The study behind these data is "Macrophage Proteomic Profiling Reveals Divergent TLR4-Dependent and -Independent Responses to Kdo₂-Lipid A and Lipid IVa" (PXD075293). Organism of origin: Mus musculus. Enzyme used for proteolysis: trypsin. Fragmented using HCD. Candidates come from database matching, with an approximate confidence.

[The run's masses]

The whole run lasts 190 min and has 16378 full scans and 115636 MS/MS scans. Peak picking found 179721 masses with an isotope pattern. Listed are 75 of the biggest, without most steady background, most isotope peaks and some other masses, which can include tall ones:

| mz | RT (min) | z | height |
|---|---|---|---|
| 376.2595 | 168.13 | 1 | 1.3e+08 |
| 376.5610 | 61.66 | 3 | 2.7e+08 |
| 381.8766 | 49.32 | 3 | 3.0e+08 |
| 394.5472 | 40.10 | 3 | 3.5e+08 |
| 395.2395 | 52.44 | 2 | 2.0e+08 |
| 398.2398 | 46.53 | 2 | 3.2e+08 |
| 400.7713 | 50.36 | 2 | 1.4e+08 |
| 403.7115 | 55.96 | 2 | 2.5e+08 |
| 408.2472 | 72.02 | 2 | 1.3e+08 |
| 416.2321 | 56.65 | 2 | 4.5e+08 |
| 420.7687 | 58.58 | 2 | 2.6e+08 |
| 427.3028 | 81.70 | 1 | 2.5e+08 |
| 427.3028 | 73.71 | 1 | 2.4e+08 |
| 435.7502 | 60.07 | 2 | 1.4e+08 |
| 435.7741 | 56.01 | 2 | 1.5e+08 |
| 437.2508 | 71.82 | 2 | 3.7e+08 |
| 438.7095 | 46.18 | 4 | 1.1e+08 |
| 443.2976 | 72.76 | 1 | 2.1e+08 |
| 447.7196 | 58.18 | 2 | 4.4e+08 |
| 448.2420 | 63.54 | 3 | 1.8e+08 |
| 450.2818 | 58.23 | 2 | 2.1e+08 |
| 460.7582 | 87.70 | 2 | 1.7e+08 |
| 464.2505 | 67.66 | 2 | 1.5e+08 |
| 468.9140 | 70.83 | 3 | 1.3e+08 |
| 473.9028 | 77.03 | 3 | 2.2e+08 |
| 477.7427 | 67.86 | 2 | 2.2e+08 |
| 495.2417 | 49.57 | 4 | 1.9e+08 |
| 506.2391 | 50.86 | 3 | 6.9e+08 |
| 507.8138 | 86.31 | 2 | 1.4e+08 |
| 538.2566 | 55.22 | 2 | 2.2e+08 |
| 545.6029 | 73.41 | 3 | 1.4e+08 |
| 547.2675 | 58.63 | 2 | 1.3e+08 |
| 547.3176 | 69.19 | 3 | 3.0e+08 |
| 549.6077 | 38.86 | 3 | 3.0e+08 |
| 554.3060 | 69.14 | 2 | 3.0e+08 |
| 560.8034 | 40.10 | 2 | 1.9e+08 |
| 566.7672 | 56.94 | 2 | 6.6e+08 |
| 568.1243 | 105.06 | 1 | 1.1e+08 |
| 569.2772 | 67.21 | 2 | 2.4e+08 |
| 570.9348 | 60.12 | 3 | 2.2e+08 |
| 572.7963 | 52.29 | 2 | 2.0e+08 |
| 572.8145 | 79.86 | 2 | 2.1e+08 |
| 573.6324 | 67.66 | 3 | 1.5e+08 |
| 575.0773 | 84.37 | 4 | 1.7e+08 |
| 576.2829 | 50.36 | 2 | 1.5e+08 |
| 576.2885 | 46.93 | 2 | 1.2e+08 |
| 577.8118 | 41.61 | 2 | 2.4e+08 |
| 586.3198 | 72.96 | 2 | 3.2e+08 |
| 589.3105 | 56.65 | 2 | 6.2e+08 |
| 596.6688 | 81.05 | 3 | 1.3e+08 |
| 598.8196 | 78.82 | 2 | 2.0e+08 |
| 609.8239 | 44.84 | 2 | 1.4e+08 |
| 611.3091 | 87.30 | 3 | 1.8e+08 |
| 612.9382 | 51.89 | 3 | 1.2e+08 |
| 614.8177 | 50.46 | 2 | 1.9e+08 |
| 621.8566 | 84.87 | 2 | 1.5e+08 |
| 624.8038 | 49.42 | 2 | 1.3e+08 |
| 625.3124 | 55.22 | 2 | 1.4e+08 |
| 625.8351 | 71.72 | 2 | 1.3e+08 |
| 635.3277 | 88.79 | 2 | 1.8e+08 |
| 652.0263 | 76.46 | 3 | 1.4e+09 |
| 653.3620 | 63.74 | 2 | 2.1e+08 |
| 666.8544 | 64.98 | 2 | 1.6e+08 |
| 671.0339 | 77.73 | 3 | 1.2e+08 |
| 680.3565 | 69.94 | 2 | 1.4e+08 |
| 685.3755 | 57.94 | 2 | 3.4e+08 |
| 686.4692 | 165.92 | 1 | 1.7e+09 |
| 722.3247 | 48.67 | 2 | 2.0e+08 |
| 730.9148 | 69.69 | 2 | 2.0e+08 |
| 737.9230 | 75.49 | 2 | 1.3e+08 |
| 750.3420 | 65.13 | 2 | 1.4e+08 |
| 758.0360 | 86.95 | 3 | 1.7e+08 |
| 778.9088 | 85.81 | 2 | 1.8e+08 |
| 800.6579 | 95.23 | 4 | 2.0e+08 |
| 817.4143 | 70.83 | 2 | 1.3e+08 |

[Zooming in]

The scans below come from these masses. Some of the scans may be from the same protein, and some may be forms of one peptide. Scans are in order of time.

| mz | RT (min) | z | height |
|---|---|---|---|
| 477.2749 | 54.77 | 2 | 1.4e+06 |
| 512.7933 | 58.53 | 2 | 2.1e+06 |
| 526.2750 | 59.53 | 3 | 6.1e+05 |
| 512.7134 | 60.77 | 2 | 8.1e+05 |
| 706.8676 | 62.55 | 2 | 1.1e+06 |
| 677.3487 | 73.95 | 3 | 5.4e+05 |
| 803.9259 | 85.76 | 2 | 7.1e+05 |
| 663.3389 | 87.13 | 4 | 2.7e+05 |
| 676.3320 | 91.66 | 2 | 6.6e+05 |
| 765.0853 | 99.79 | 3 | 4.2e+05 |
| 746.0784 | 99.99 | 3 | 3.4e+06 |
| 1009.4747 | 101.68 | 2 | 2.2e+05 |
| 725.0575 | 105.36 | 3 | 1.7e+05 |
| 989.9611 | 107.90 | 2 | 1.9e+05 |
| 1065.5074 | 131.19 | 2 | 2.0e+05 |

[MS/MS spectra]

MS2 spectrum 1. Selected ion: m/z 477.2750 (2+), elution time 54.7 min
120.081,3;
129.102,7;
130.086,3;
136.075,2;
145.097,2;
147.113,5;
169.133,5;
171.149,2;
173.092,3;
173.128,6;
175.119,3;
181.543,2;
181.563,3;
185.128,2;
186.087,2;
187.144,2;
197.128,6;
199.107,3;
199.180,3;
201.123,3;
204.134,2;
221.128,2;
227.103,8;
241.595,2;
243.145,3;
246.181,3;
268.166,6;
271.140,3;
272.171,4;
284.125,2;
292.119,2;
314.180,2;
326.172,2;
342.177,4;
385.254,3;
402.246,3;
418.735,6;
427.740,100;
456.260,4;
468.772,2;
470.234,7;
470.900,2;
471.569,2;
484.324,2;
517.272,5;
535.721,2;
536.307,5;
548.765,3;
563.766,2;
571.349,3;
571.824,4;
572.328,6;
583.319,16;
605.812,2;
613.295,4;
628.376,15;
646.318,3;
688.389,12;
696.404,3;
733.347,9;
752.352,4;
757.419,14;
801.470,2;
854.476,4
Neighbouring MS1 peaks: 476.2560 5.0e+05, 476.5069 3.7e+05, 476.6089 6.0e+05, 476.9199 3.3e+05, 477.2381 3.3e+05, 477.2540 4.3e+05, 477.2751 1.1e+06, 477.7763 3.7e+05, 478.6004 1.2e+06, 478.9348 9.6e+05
Peak labels: y1 at 175.119 | y2 at 272.171 | y3 at 385.254 | y4 at 484.324 | y6 at 628.376 | y7 at 757.419 | y8 at 854.476 | y8^2+ at 427.740 | b2 at 197.128 | b3 at 326.172 | y8-18^2+ at 418.735 | a2 at 169.133 | int PE-28 at 199.107 | int PE at 227.103 | int PEG at 284.125
Possible sequences:
1. VPEGSVIPR	99%
From: Nicotinamide phosphoribosyltransferase (Nampt, Q99KQ4)

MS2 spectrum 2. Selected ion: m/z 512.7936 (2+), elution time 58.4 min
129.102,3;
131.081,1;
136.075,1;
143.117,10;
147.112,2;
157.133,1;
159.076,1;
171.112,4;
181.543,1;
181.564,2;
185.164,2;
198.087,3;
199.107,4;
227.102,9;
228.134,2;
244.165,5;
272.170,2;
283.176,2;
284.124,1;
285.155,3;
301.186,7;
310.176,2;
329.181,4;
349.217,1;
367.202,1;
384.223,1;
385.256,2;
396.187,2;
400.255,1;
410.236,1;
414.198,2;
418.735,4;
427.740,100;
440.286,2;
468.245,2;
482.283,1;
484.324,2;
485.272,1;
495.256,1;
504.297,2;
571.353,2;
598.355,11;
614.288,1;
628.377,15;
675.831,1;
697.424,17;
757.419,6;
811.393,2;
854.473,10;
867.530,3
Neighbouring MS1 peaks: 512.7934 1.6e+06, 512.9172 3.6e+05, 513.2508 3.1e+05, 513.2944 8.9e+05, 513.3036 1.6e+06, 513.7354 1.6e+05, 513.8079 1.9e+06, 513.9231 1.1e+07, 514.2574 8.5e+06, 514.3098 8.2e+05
Against scan 1, the neutral mass is about 71.04 Da heavier. The peaks in common include scan 1's y2, y3, y4, y6, y7, y8 and y8^2+.
Peak labels: y2 at 272.170 | y3 at 385.256 | y4 at 484.324 | y5 at 571.353 | y6 at 628.377 | y7 at 757.419 | y8 at 854.473 | y8^2+ at 427.740 | b2 at 171.112 | y8-18^2+ at 418.735 | a2 at 143.117 | int PE-28 at 199.107 | int PE at 227.102 | int PEG at 284.124
Possible sequences:
1. AVPEGSVIPR	99%
From: Nicotinamide phosphoribosyltransferase (Nampt, Q99KQ4)
Another precursor seems to contribute: GTGIVSAPVPK/2 at m/z 513.30, with y1 at 147.112 | b2 at 159.076 | y2 at 244.165 | b4 at 329.181 | y4 at 440.286 | y6 at 598.355 | y7 at 697.424 | y9 at 867.530

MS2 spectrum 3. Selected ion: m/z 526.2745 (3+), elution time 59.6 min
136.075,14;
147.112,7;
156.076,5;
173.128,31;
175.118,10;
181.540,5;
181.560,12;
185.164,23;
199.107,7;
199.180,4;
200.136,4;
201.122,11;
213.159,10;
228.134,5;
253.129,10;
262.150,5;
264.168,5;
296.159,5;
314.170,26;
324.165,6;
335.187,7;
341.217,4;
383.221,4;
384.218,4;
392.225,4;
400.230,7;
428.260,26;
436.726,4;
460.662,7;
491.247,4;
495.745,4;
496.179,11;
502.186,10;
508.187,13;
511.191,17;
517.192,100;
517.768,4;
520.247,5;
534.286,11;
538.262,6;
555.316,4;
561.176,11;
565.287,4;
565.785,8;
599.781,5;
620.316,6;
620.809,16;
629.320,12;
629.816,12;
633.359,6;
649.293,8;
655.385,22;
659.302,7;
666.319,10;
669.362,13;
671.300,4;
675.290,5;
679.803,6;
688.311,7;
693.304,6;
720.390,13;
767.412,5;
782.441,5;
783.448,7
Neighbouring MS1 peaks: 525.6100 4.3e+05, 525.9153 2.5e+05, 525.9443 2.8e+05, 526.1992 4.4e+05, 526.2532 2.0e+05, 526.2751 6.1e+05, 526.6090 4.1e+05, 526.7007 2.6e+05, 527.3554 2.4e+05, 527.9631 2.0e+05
Peak labels: y1 at 156.076 | y2 at 253.129 | y3 at 324.165 | y5 at 538.262 | y6 at 666.319 | b5 at 555.316 | b6 at 669.362 | b6^2+ at 335.187 | b7 at 782.441 | y5-18 at 520.247 | y6-17 at 649.293
Possible sequences:
1. KNAQLNIEQDVAPH	90%
From: Nicotinamide phosphoribosyltransferase (Nampt, Q99KQ4)

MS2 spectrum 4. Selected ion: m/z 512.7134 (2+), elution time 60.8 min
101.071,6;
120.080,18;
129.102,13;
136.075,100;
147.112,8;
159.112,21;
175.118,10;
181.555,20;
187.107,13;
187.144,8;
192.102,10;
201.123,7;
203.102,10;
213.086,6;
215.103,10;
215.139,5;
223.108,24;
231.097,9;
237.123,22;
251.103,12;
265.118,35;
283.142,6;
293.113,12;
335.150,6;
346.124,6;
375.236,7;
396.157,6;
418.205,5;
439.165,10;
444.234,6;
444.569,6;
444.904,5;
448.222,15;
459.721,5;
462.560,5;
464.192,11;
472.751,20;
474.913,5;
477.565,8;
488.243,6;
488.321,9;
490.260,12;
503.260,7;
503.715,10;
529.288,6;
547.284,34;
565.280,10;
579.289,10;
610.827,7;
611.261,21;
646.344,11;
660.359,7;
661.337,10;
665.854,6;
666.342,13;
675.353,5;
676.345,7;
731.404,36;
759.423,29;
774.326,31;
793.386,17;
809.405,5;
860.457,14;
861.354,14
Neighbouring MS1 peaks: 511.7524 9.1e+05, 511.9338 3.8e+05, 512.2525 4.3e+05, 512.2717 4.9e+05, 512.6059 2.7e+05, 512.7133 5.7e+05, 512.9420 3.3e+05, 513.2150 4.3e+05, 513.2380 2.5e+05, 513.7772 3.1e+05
Peak labels: y1 at 175.118 | y2 at 335.150 | y3 at 464.192 | y4 at 611.261 | y5 at 774.326 | y6 at 861.354 | b2 at 251.103 | b3-18 at 396.157 | a2 at 223.108 | Imm-F at 120.080 | Imm-Y at 136.075
Possible sequences:
1. YSYFEC(+57.02)R	99%
From: Nicotinamide phosphoribosyltransferase (Nampt, Q99KQ4)

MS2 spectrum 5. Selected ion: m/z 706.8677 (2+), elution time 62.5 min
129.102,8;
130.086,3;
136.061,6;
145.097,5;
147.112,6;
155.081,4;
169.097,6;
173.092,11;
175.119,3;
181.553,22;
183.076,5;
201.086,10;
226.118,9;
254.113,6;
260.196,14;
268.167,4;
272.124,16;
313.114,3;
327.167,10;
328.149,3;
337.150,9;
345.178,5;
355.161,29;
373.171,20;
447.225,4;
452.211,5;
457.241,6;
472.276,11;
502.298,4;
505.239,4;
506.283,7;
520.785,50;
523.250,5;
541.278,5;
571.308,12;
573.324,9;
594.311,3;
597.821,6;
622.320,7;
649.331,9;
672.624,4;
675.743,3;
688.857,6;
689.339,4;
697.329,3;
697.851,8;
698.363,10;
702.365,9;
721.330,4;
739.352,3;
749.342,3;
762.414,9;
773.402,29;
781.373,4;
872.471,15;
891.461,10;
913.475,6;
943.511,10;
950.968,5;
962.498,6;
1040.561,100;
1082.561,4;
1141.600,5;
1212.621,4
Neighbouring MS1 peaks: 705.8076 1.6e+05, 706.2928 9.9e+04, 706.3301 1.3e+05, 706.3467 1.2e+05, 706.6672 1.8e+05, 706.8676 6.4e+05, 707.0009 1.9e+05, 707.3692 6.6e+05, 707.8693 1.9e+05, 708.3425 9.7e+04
Peak labels: y1 at 147.112 | y2 at 260.196 | y4 at 472.276 | y5 at 573.324 | y6 at 702.365 | y7 at 773.402 | y8 at 872.471 | y9 at 943.511 | y10 at 1040.561 | y10^2+ at 520.785 | y11 at 1141.600 | y11^2+ at 571.308 | b2 at 201.086 | b3 at 272.124 | b4 at 373.171 | y1-18 at 129.102 | y1-17 at 130.086 | y12-18^2+ at 597.821 | b2-18 at 183.076 | b3-18 at 254.113 | b4-18 at 355.161 | b5-18 at 452.211 | b6-18 at 523.250 | b7-18 at 622.320 | a2 at 173.092 | a4 at 345.178 | int PA at 169.097 | int PAV at 268.167 | int ETP at 328.149
Possible sequences:
1. EAATPAVAETPDIK	99%
From: Small ribosomal subunit protein uS7 (Rps5, P97461)

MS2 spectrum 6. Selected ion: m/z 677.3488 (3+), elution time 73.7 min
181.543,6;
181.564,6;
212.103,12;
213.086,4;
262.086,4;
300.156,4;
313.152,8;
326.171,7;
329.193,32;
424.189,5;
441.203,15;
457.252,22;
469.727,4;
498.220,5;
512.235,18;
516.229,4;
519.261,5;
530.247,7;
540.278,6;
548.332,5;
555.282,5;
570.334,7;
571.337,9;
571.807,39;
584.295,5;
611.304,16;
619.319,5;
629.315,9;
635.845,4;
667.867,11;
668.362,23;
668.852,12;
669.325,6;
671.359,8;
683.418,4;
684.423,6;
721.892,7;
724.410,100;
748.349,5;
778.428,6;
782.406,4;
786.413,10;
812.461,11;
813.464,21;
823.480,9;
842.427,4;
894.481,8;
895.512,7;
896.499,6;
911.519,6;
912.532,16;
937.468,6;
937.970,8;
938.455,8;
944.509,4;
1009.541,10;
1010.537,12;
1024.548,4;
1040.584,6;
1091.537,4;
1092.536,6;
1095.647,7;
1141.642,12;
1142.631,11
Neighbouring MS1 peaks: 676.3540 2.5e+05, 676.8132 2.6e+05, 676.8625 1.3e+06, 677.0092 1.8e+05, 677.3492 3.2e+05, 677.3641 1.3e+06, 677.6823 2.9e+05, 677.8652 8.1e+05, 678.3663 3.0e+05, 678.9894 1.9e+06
Peak labels: y12^2+ at 635.845 | y13^2+ at 671.359 | y14^2+ at 721.892 | y15^2+ at 786.413 | y18^2+ at 937.468 | b4-18 at 313.152 | b5-18 at 441.203 | y18^2+ 13C at 937.970
Possible sequences:
1. GVSSQETAGIGASAH(+57.02)LVNFK	30%
2. something unlisted	70%
From: Nicotinamide phosphoribosyltransferase (Nampt, Q99KQ4), if the peptide is right

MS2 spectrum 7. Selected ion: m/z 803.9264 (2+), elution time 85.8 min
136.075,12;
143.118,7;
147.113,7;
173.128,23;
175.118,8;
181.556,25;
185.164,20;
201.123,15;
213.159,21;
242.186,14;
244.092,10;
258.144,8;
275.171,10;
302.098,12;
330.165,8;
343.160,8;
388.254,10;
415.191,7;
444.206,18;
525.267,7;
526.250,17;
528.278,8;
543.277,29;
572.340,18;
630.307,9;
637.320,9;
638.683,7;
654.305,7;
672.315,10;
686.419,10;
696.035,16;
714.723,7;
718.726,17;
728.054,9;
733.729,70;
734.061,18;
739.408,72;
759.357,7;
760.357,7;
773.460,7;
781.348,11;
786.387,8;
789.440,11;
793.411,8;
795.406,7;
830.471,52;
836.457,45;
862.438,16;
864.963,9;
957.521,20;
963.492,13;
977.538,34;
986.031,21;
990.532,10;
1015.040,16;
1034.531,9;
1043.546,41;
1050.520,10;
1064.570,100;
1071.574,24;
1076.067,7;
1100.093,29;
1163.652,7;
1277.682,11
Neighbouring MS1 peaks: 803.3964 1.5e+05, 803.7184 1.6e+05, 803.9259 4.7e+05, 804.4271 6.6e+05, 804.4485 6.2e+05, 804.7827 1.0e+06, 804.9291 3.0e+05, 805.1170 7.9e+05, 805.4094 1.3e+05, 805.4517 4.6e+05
Peak labels: y1 at 147.113 | y2 at 275.171 | y3 at 388.254 | y7 at 686.419 | y9 at 830.471 | y10 at 977.538 | y11 at 1064.570 | y13 at 1277.682 | b2 at 201.123 | b3 at 330.165 | b4 at 444.206 | b5 at 543.277 | b6 at 630.307 | y2-17 at 258.144 | b5-18 at 525.267 | b5-17 at 526.250 | b7-17 at 760.357 | a2 at 173.128 | p-17^2+ at 795.406 | int ENV at 343.160
Possible sequences:
1. SIENVSFGSGGALLQK	99%
From: Nicotinamide phosphoribosyltransferase (Nampt, Q99KQ4)

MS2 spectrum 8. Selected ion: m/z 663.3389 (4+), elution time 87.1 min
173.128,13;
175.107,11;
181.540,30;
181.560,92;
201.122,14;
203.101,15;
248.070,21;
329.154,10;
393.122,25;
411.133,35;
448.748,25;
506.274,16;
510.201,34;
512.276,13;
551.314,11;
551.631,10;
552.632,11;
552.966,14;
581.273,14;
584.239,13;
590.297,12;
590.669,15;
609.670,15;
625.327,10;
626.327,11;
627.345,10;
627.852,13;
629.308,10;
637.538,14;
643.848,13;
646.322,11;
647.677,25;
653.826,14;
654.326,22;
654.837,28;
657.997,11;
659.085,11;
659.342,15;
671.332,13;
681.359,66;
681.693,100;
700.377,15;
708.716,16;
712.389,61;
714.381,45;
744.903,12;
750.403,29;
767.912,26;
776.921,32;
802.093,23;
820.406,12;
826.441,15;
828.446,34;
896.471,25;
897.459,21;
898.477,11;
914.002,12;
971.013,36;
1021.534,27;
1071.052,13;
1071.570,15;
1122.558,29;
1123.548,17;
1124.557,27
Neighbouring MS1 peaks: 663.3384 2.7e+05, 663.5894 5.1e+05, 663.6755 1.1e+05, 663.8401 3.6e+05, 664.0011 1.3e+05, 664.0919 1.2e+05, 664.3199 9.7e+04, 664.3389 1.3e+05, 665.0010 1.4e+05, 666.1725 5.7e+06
Peak labels: y6 at 700.377 | y8^2+ at 448.748 | y11^2+ at 643.848 | y13^2+ at 750.403 | y15^2+ at 828.446 | y15^3+ at 552.632 | y18^2+ at 971.013 | y18^3+ at 647.677 | y19^2+ at 1021.534 | y19^3+ at 681.359 | y20^3+ at 714.381 | b2 at 248.070 | b3 at 411.133 | b4 at 510.201 | b15^2+ at 820.406 | b3-18 at 393.122 | p-17^4+ at 659.085 | y15^3+ 13C at 552.966 | p-17^4+ 13C at 659.342 | y19^3+ 13C at 681.693
Possible sequences:
1. C(+57.02)SYVVTN(+0.98)GLGVNVFKDPVADPNKR	80%
2. something unlisted	20%
From: Nicotinamide phosphoribosyltransferase (Nampt, Q99KQ4), if the peptide is right

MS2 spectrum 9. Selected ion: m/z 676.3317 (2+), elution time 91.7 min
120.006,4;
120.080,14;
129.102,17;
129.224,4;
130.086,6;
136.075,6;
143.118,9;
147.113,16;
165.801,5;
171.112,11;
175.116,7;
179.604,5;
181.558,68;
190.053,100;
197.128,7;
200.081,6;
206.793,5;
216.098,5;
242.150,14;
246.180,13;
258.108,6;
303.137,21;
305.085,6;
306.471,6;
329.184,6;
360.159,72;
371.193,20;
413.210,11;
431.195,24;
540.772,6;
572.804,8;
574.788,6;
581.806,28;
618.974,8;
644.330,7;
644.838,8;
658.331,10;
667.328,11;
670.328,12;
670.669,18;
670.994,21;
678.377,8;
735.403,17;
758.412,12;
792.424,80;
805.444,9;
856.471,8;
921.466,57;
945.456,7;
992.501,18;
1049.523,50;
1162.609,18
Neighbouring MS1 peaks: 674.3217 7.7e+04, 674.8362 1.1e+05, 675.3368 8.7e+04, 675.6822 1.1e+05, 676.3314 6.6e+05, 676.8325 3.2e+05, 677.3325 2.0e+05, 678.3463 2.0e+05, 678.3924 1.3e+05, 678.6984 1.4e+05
Peak labels: y1 at 147.113 | y2 at 246.180 | y6 at 678.377 | y7 at 735.403 | y8 at 792.424 | y9 at 921.466 | y10 at 992.501 | y11 at 1049.523 | y12 at 1162.609 | y12^2+ at 581.806 | b1 at 190.053 | b2 at 303.137 | b3 at 360.159 | b4 at 431.195 | y1-18 at 129.102 | y1-17 at 130.086 | y12-18^2+ at 572.804 | p-64^2+ at 644.330 | p-18^2+ at 667.328 | int LG-28 at 143.118 | int LG at 171.112 | int LGA at 242.150 | int GAE at 258.108 | int LGAE at 371.193 | Imm-F at 120.080 | p-64^2+ 13C at 644.838
Possible sequences:
1. (+42.01)-M(+15.99)LGAEGGEGFVVK	99%
From: Heterogeneous nuclear ribonucleoprotein H (Hnrnph1, O35737)

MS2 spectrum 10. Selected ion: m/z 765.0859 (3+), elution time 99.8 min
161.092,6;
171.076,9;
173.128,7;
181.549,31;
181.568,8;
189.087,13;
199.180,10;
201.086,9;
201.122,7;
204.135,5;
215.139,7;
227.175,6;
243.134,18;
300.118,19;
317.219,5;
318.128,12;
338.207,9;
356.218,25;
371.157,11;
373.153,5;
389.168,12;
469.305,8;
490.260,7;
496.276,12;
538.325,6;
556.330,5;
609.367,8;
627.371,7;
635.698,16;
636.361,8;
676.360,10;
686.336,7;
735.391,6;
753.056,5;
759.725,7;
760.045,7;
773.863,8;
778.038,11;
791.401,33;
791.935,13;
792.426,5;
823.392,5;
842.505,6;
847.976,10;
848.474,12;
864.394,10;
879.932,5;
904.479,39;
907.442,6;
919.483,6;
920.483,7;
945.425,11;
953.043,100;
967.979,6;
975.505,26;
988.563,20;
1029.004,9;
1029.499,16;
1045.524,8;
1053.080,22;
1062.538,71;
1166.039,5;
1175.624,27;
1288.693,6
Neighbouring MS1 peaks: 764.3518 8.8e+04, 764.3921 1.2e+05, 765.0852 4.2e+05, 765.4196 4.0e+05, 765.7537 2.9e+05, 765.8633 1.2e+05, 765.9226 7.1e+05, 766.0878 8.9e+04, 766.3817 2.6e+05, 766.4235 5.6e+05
Peak labels: y1 at 204.135 | y2 at 317.219 | y7 at 842.505 | y15^2+ at 847.976 | y17^2+ at 953.043 | y18^2+ at 988.563 | y19^2+ at 1053.080 | b2 at 189.087 | b3 at 318.128 | b4 at 389.168 | b2-18 at 171.076 | b3-18 at 300.118 | b4-18 at 371.157 | a2 at 161.092 | y15^2+ 13C at 848.474
Possible sequences:
1. STEAPLIIRPDSGNPLDTVLK(+57.02)	40%
2. something unlisted	60%
From: Nicotinamide phosphoribosyltransferase (Nampt, Q99KQ4), if the peptide is right

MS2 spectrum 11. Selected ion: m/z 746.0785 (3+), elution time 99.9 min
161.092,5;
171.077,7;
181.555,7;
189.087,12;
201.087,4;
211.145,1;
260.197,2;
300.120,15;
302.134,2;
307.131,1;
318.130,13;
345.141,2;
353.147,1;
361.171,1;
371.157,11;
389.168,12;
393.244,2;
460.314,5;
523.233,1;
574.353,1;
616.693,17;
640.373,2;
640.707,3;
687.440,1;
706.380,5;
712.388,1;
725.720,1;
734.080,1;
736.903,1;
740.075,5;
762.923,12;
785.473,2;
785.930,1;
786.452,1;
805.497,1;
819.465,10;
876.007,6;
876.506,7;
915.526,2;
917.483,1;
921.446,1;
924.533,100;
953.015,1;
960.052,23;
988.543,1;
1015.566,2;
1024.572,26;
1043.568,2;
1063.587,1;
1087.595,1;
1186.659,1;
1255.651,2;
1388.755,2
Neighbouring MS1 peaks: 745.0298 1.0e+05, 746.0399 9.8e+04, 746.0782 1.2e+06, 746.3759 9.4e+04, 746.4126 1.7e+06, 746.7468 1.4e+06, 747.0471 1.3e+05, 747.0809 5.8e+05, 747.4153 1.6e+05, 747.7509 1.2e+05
Peak labels: y2 at 260.197 | y4 at 460.314 | y7 at 785.473 | y7^2+ at 393.244 | y10 at 1043.568 | y12 at 1255.651 | y13^2+ at 706.380 | y14^2+ at 762.923 | y15^2+ at 819.465 | y16^2+ at 876.007 | y17^2+ at 924.533 | y18^2+ at 960.052 | y18^3+ at 640.373 | y19^2+ at 1024.572 | b2 at 189.087 | b3 at 318.130 | b4 at 389.168 | b7 at 712.388 | y17-18^2+ at 915.526 | y19-18^2+ at 1015.566 | b2-18 at 171.077 | b3-18 at 300.120 | b4-18 at 371.157 | a2 at 161.092 | a4 at 361.171 | p-18^3+ at 740.075 | int EA at 201.087 | int PL at 211.145 | int TEA at 302.134 | y18^3+ 13C at 640.707 | y16^2+ 13C at 876.506
Possible sequences:
1. STEAPLIIRPDSGNPLDTVLK	99%
From: Nicotinamide phosphoribosyltransferase (Nampt, Q99KQ4)

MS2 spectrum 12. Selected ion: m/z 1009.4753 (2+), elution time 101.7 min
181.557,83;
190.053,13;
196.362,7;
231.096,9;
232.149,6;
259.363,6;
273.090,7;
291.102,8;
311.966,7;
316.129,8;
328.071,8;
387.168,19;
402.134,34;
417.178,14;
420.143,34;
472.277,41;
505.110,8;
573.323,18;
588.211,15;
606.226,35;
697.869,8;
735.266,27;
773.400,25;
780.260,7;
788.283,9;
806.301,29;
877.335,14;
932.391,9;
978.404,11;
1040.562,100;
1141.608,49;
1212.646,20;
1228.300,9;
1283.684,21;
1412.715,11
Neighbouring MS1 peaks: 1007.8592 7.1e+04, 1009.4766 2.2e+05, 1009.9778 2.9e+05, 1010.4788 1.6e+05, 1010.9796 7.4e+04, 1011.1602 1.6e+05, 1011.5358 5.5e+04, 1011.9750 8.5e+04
Relative to scan 5, this peptide measures about 605.22 Da heavier. Recurring here: scan 5's y4, y5, y7, y10 and y11. Moved by the same mass: scan 5's b2 to 806.301 (b6 here), b3 to 877.335 (b7 here).
Peak labels: y4 at 472.277 | y5 at 573.323 | y7 at 773.400 | y10 at 1040.562 | y11 at 1141.608 | y12 at 1212.646 | y13 at 1283.684 | y14 at 1412.715 | b1 at 190.053 | b2 at 291.102 | b3 at 420.143 | b4 at 606.226 | b5 at 735.266 | b6 at 806.301 | b7 at 877.335 | y14-18^2+ at 697.869 | b2-18 at 273.090 | b3-18 at 402.134 | b4-18 at 588.211 | b6-18 at 788.283 | int TE at 231.096 | int EW at 316.129 | int WEA at 387.168 | int TEW at 417.178
Possible sequences:
1. (+42.01)-M(+15.99)TEWEAATPAVAETPDIK	99%
From: Small ribosomal subunit protein uS7 (Rps5, P97461)

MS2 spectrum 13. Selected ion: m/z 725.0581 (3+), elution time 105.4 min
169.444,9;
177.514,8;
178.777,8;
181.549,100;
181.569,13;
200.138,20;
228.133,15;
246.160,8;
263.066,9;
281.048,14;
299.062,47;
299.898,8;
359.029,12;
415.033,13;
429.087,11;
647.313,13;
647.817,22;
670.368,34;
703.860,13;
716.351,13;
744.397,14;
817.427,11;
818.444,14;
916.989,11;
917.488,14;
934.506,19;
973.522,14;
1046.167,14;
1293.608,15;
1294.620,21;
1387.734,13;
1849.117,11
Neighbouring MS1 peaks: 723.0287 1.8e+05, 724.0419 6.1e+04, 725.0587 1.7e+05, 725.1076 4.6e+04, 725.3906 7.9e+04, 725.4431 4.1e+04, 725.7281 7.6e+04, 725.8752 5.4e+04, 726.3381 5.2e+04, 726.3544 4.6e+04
Peak labels: y12 at 1293.608 | y12^2+ at 647.313 | y13^2+ at 703.860 | y17^2+ at 916.989 | y18^2+ at 973.522 | b2 at 228.133 | a2 at 200.138 | y17^2+ 13C at 917.488 | y12 13C at 1294.620
Possible sequences:
1. NILALIELPSANTVGEEHPR	60%
2. something unlisted	40%
From: Serine/threonine-protein kinase SMG1 (Smg1, Q8BKX6), if the peptide is right

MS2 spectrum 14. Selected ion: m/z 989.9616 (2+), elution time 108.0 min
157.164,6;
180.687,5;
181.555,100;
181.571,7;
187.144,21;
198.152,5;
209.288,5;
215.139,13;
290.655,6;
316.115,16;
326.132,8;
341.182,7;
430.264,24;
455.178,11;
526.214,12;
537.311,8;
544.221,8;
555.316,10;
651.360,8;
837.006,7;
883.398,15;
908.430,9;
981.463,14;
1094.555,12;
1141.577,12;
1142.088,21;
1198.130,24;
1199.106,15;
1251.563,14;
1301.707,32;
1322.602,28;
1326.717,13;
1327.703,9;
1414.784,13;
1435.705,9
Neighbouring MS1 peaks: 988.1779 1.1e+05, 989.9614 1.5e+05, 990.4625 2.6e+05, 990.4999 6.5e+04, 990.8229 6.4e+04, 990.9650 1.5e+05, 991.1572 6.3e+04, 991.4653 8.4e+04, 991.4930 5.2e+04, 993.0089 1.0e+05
Peak labels: y4 at 430.264 | y8 at 908.430 | y11 at 1251.563 | y12 at 1322.602 | b5 at 544.221 | b3-18 at 326.132 | b4-18 at 455.178 | b5-18 at 526.214 | int DEA at 316.115
Possible sequences:
1. EVDEALADDLEDSFPSVK	90%
From: Protein SAAL1 (Saal1, Q9D2C2)

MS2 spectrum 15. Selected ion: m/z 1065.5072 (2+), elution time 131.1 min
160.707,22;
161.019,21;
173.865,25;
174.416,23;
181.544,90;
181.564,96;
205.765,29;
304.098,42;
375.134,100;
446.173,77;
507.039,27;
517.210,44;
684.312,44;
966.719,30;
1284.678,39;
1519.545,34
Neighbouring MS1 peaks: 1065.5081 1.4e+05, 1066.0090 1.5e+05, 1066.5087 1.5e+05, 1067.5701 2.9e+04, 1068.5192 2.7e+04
Peak labels: y11 at 1284.678 | b2 at 304.098 | b3 at 375.134 | b4 at 446.173 | b5 at 517.210
Possible sequences:
1. (+42.01)-M(+15.99)NAAAEAEFNILLATDSYK	90%
From: Nicotinamide phosphoribosyltransferase (Nampt, Q99KQ4)

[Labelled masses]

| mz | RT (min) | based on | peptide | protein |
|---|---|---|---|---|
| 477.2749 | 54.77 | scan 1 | VPEGSVIPR | Nampt |
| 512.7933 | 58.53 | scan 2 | AVPEGSVIPR | Nampt |
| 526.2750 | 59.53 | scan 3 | KNAQLNIEQDVAPH | Nampt |
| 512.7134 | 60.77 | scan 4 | YSYFEC(+57.02)R | Nampt |
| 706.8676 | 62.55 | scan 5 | EAATPAVAETPDIK | Rps5 |
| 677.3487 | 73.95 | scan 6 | GVSSQETAGIGASAH(+57.02)LVNFK (only a guess) | Nampt, if the peptide is right |
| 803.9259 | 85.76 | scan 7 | SIENVSFGSGGALLQK | Nampt |
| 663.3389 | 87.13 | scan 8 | C(+57.02)SYVVTN(+0.98)GLGVNVFKDPVADPNKR (uncertain) | Nampt, if the peptide is right |
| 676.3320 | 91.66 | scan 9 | (+42.01)-M(+15.99)LGAEGGEGFVVK | Hnrnph1 |
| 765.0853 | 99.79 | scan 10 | STEAPLIIRPDSGNPLDTVLK(+57.02) (only a guess) | Nampt, if the peptide is right |
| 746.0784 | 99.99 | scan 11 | STEAPLIIRPDSGNPLDTVLK | Nampt |
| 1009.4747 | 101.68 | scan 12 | (+42.01)-M(+15.99)TEWEAATPAVAETPDIK | Rps5 |
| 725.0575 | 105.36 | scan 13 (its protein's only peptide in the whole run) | NILALIELPSANTVGEEHPR (uncertain) | Smg1, if the peptide is right (rests on one peptide) |
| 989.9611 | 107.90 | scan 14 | EVDEALADDLEDSFPSVK | Saal1 |
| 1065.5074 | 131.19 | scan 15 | (+42.01)-M(+15.99)NAAAEAEFNILLATDSYK | Nampt |

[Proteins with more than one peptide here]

- Scans 1, 2, 3, 4, 7, 11 and 15: 7 peptides of Nicotinamide phosphoribosyltransferase (Nampt, Q99KQ4). These scans cover residues 1-19, 34-40, 118-127, 303-323, 374-389 and 478-491 of its 491 residues. Scans 6, 8 and 10 may belong here too.
- Scans 5 and 12: 2 peptides of Small ribosomal subunit protein uS7 (Rps5, P97461). These scans cover residues 1-18 of its 204 residues.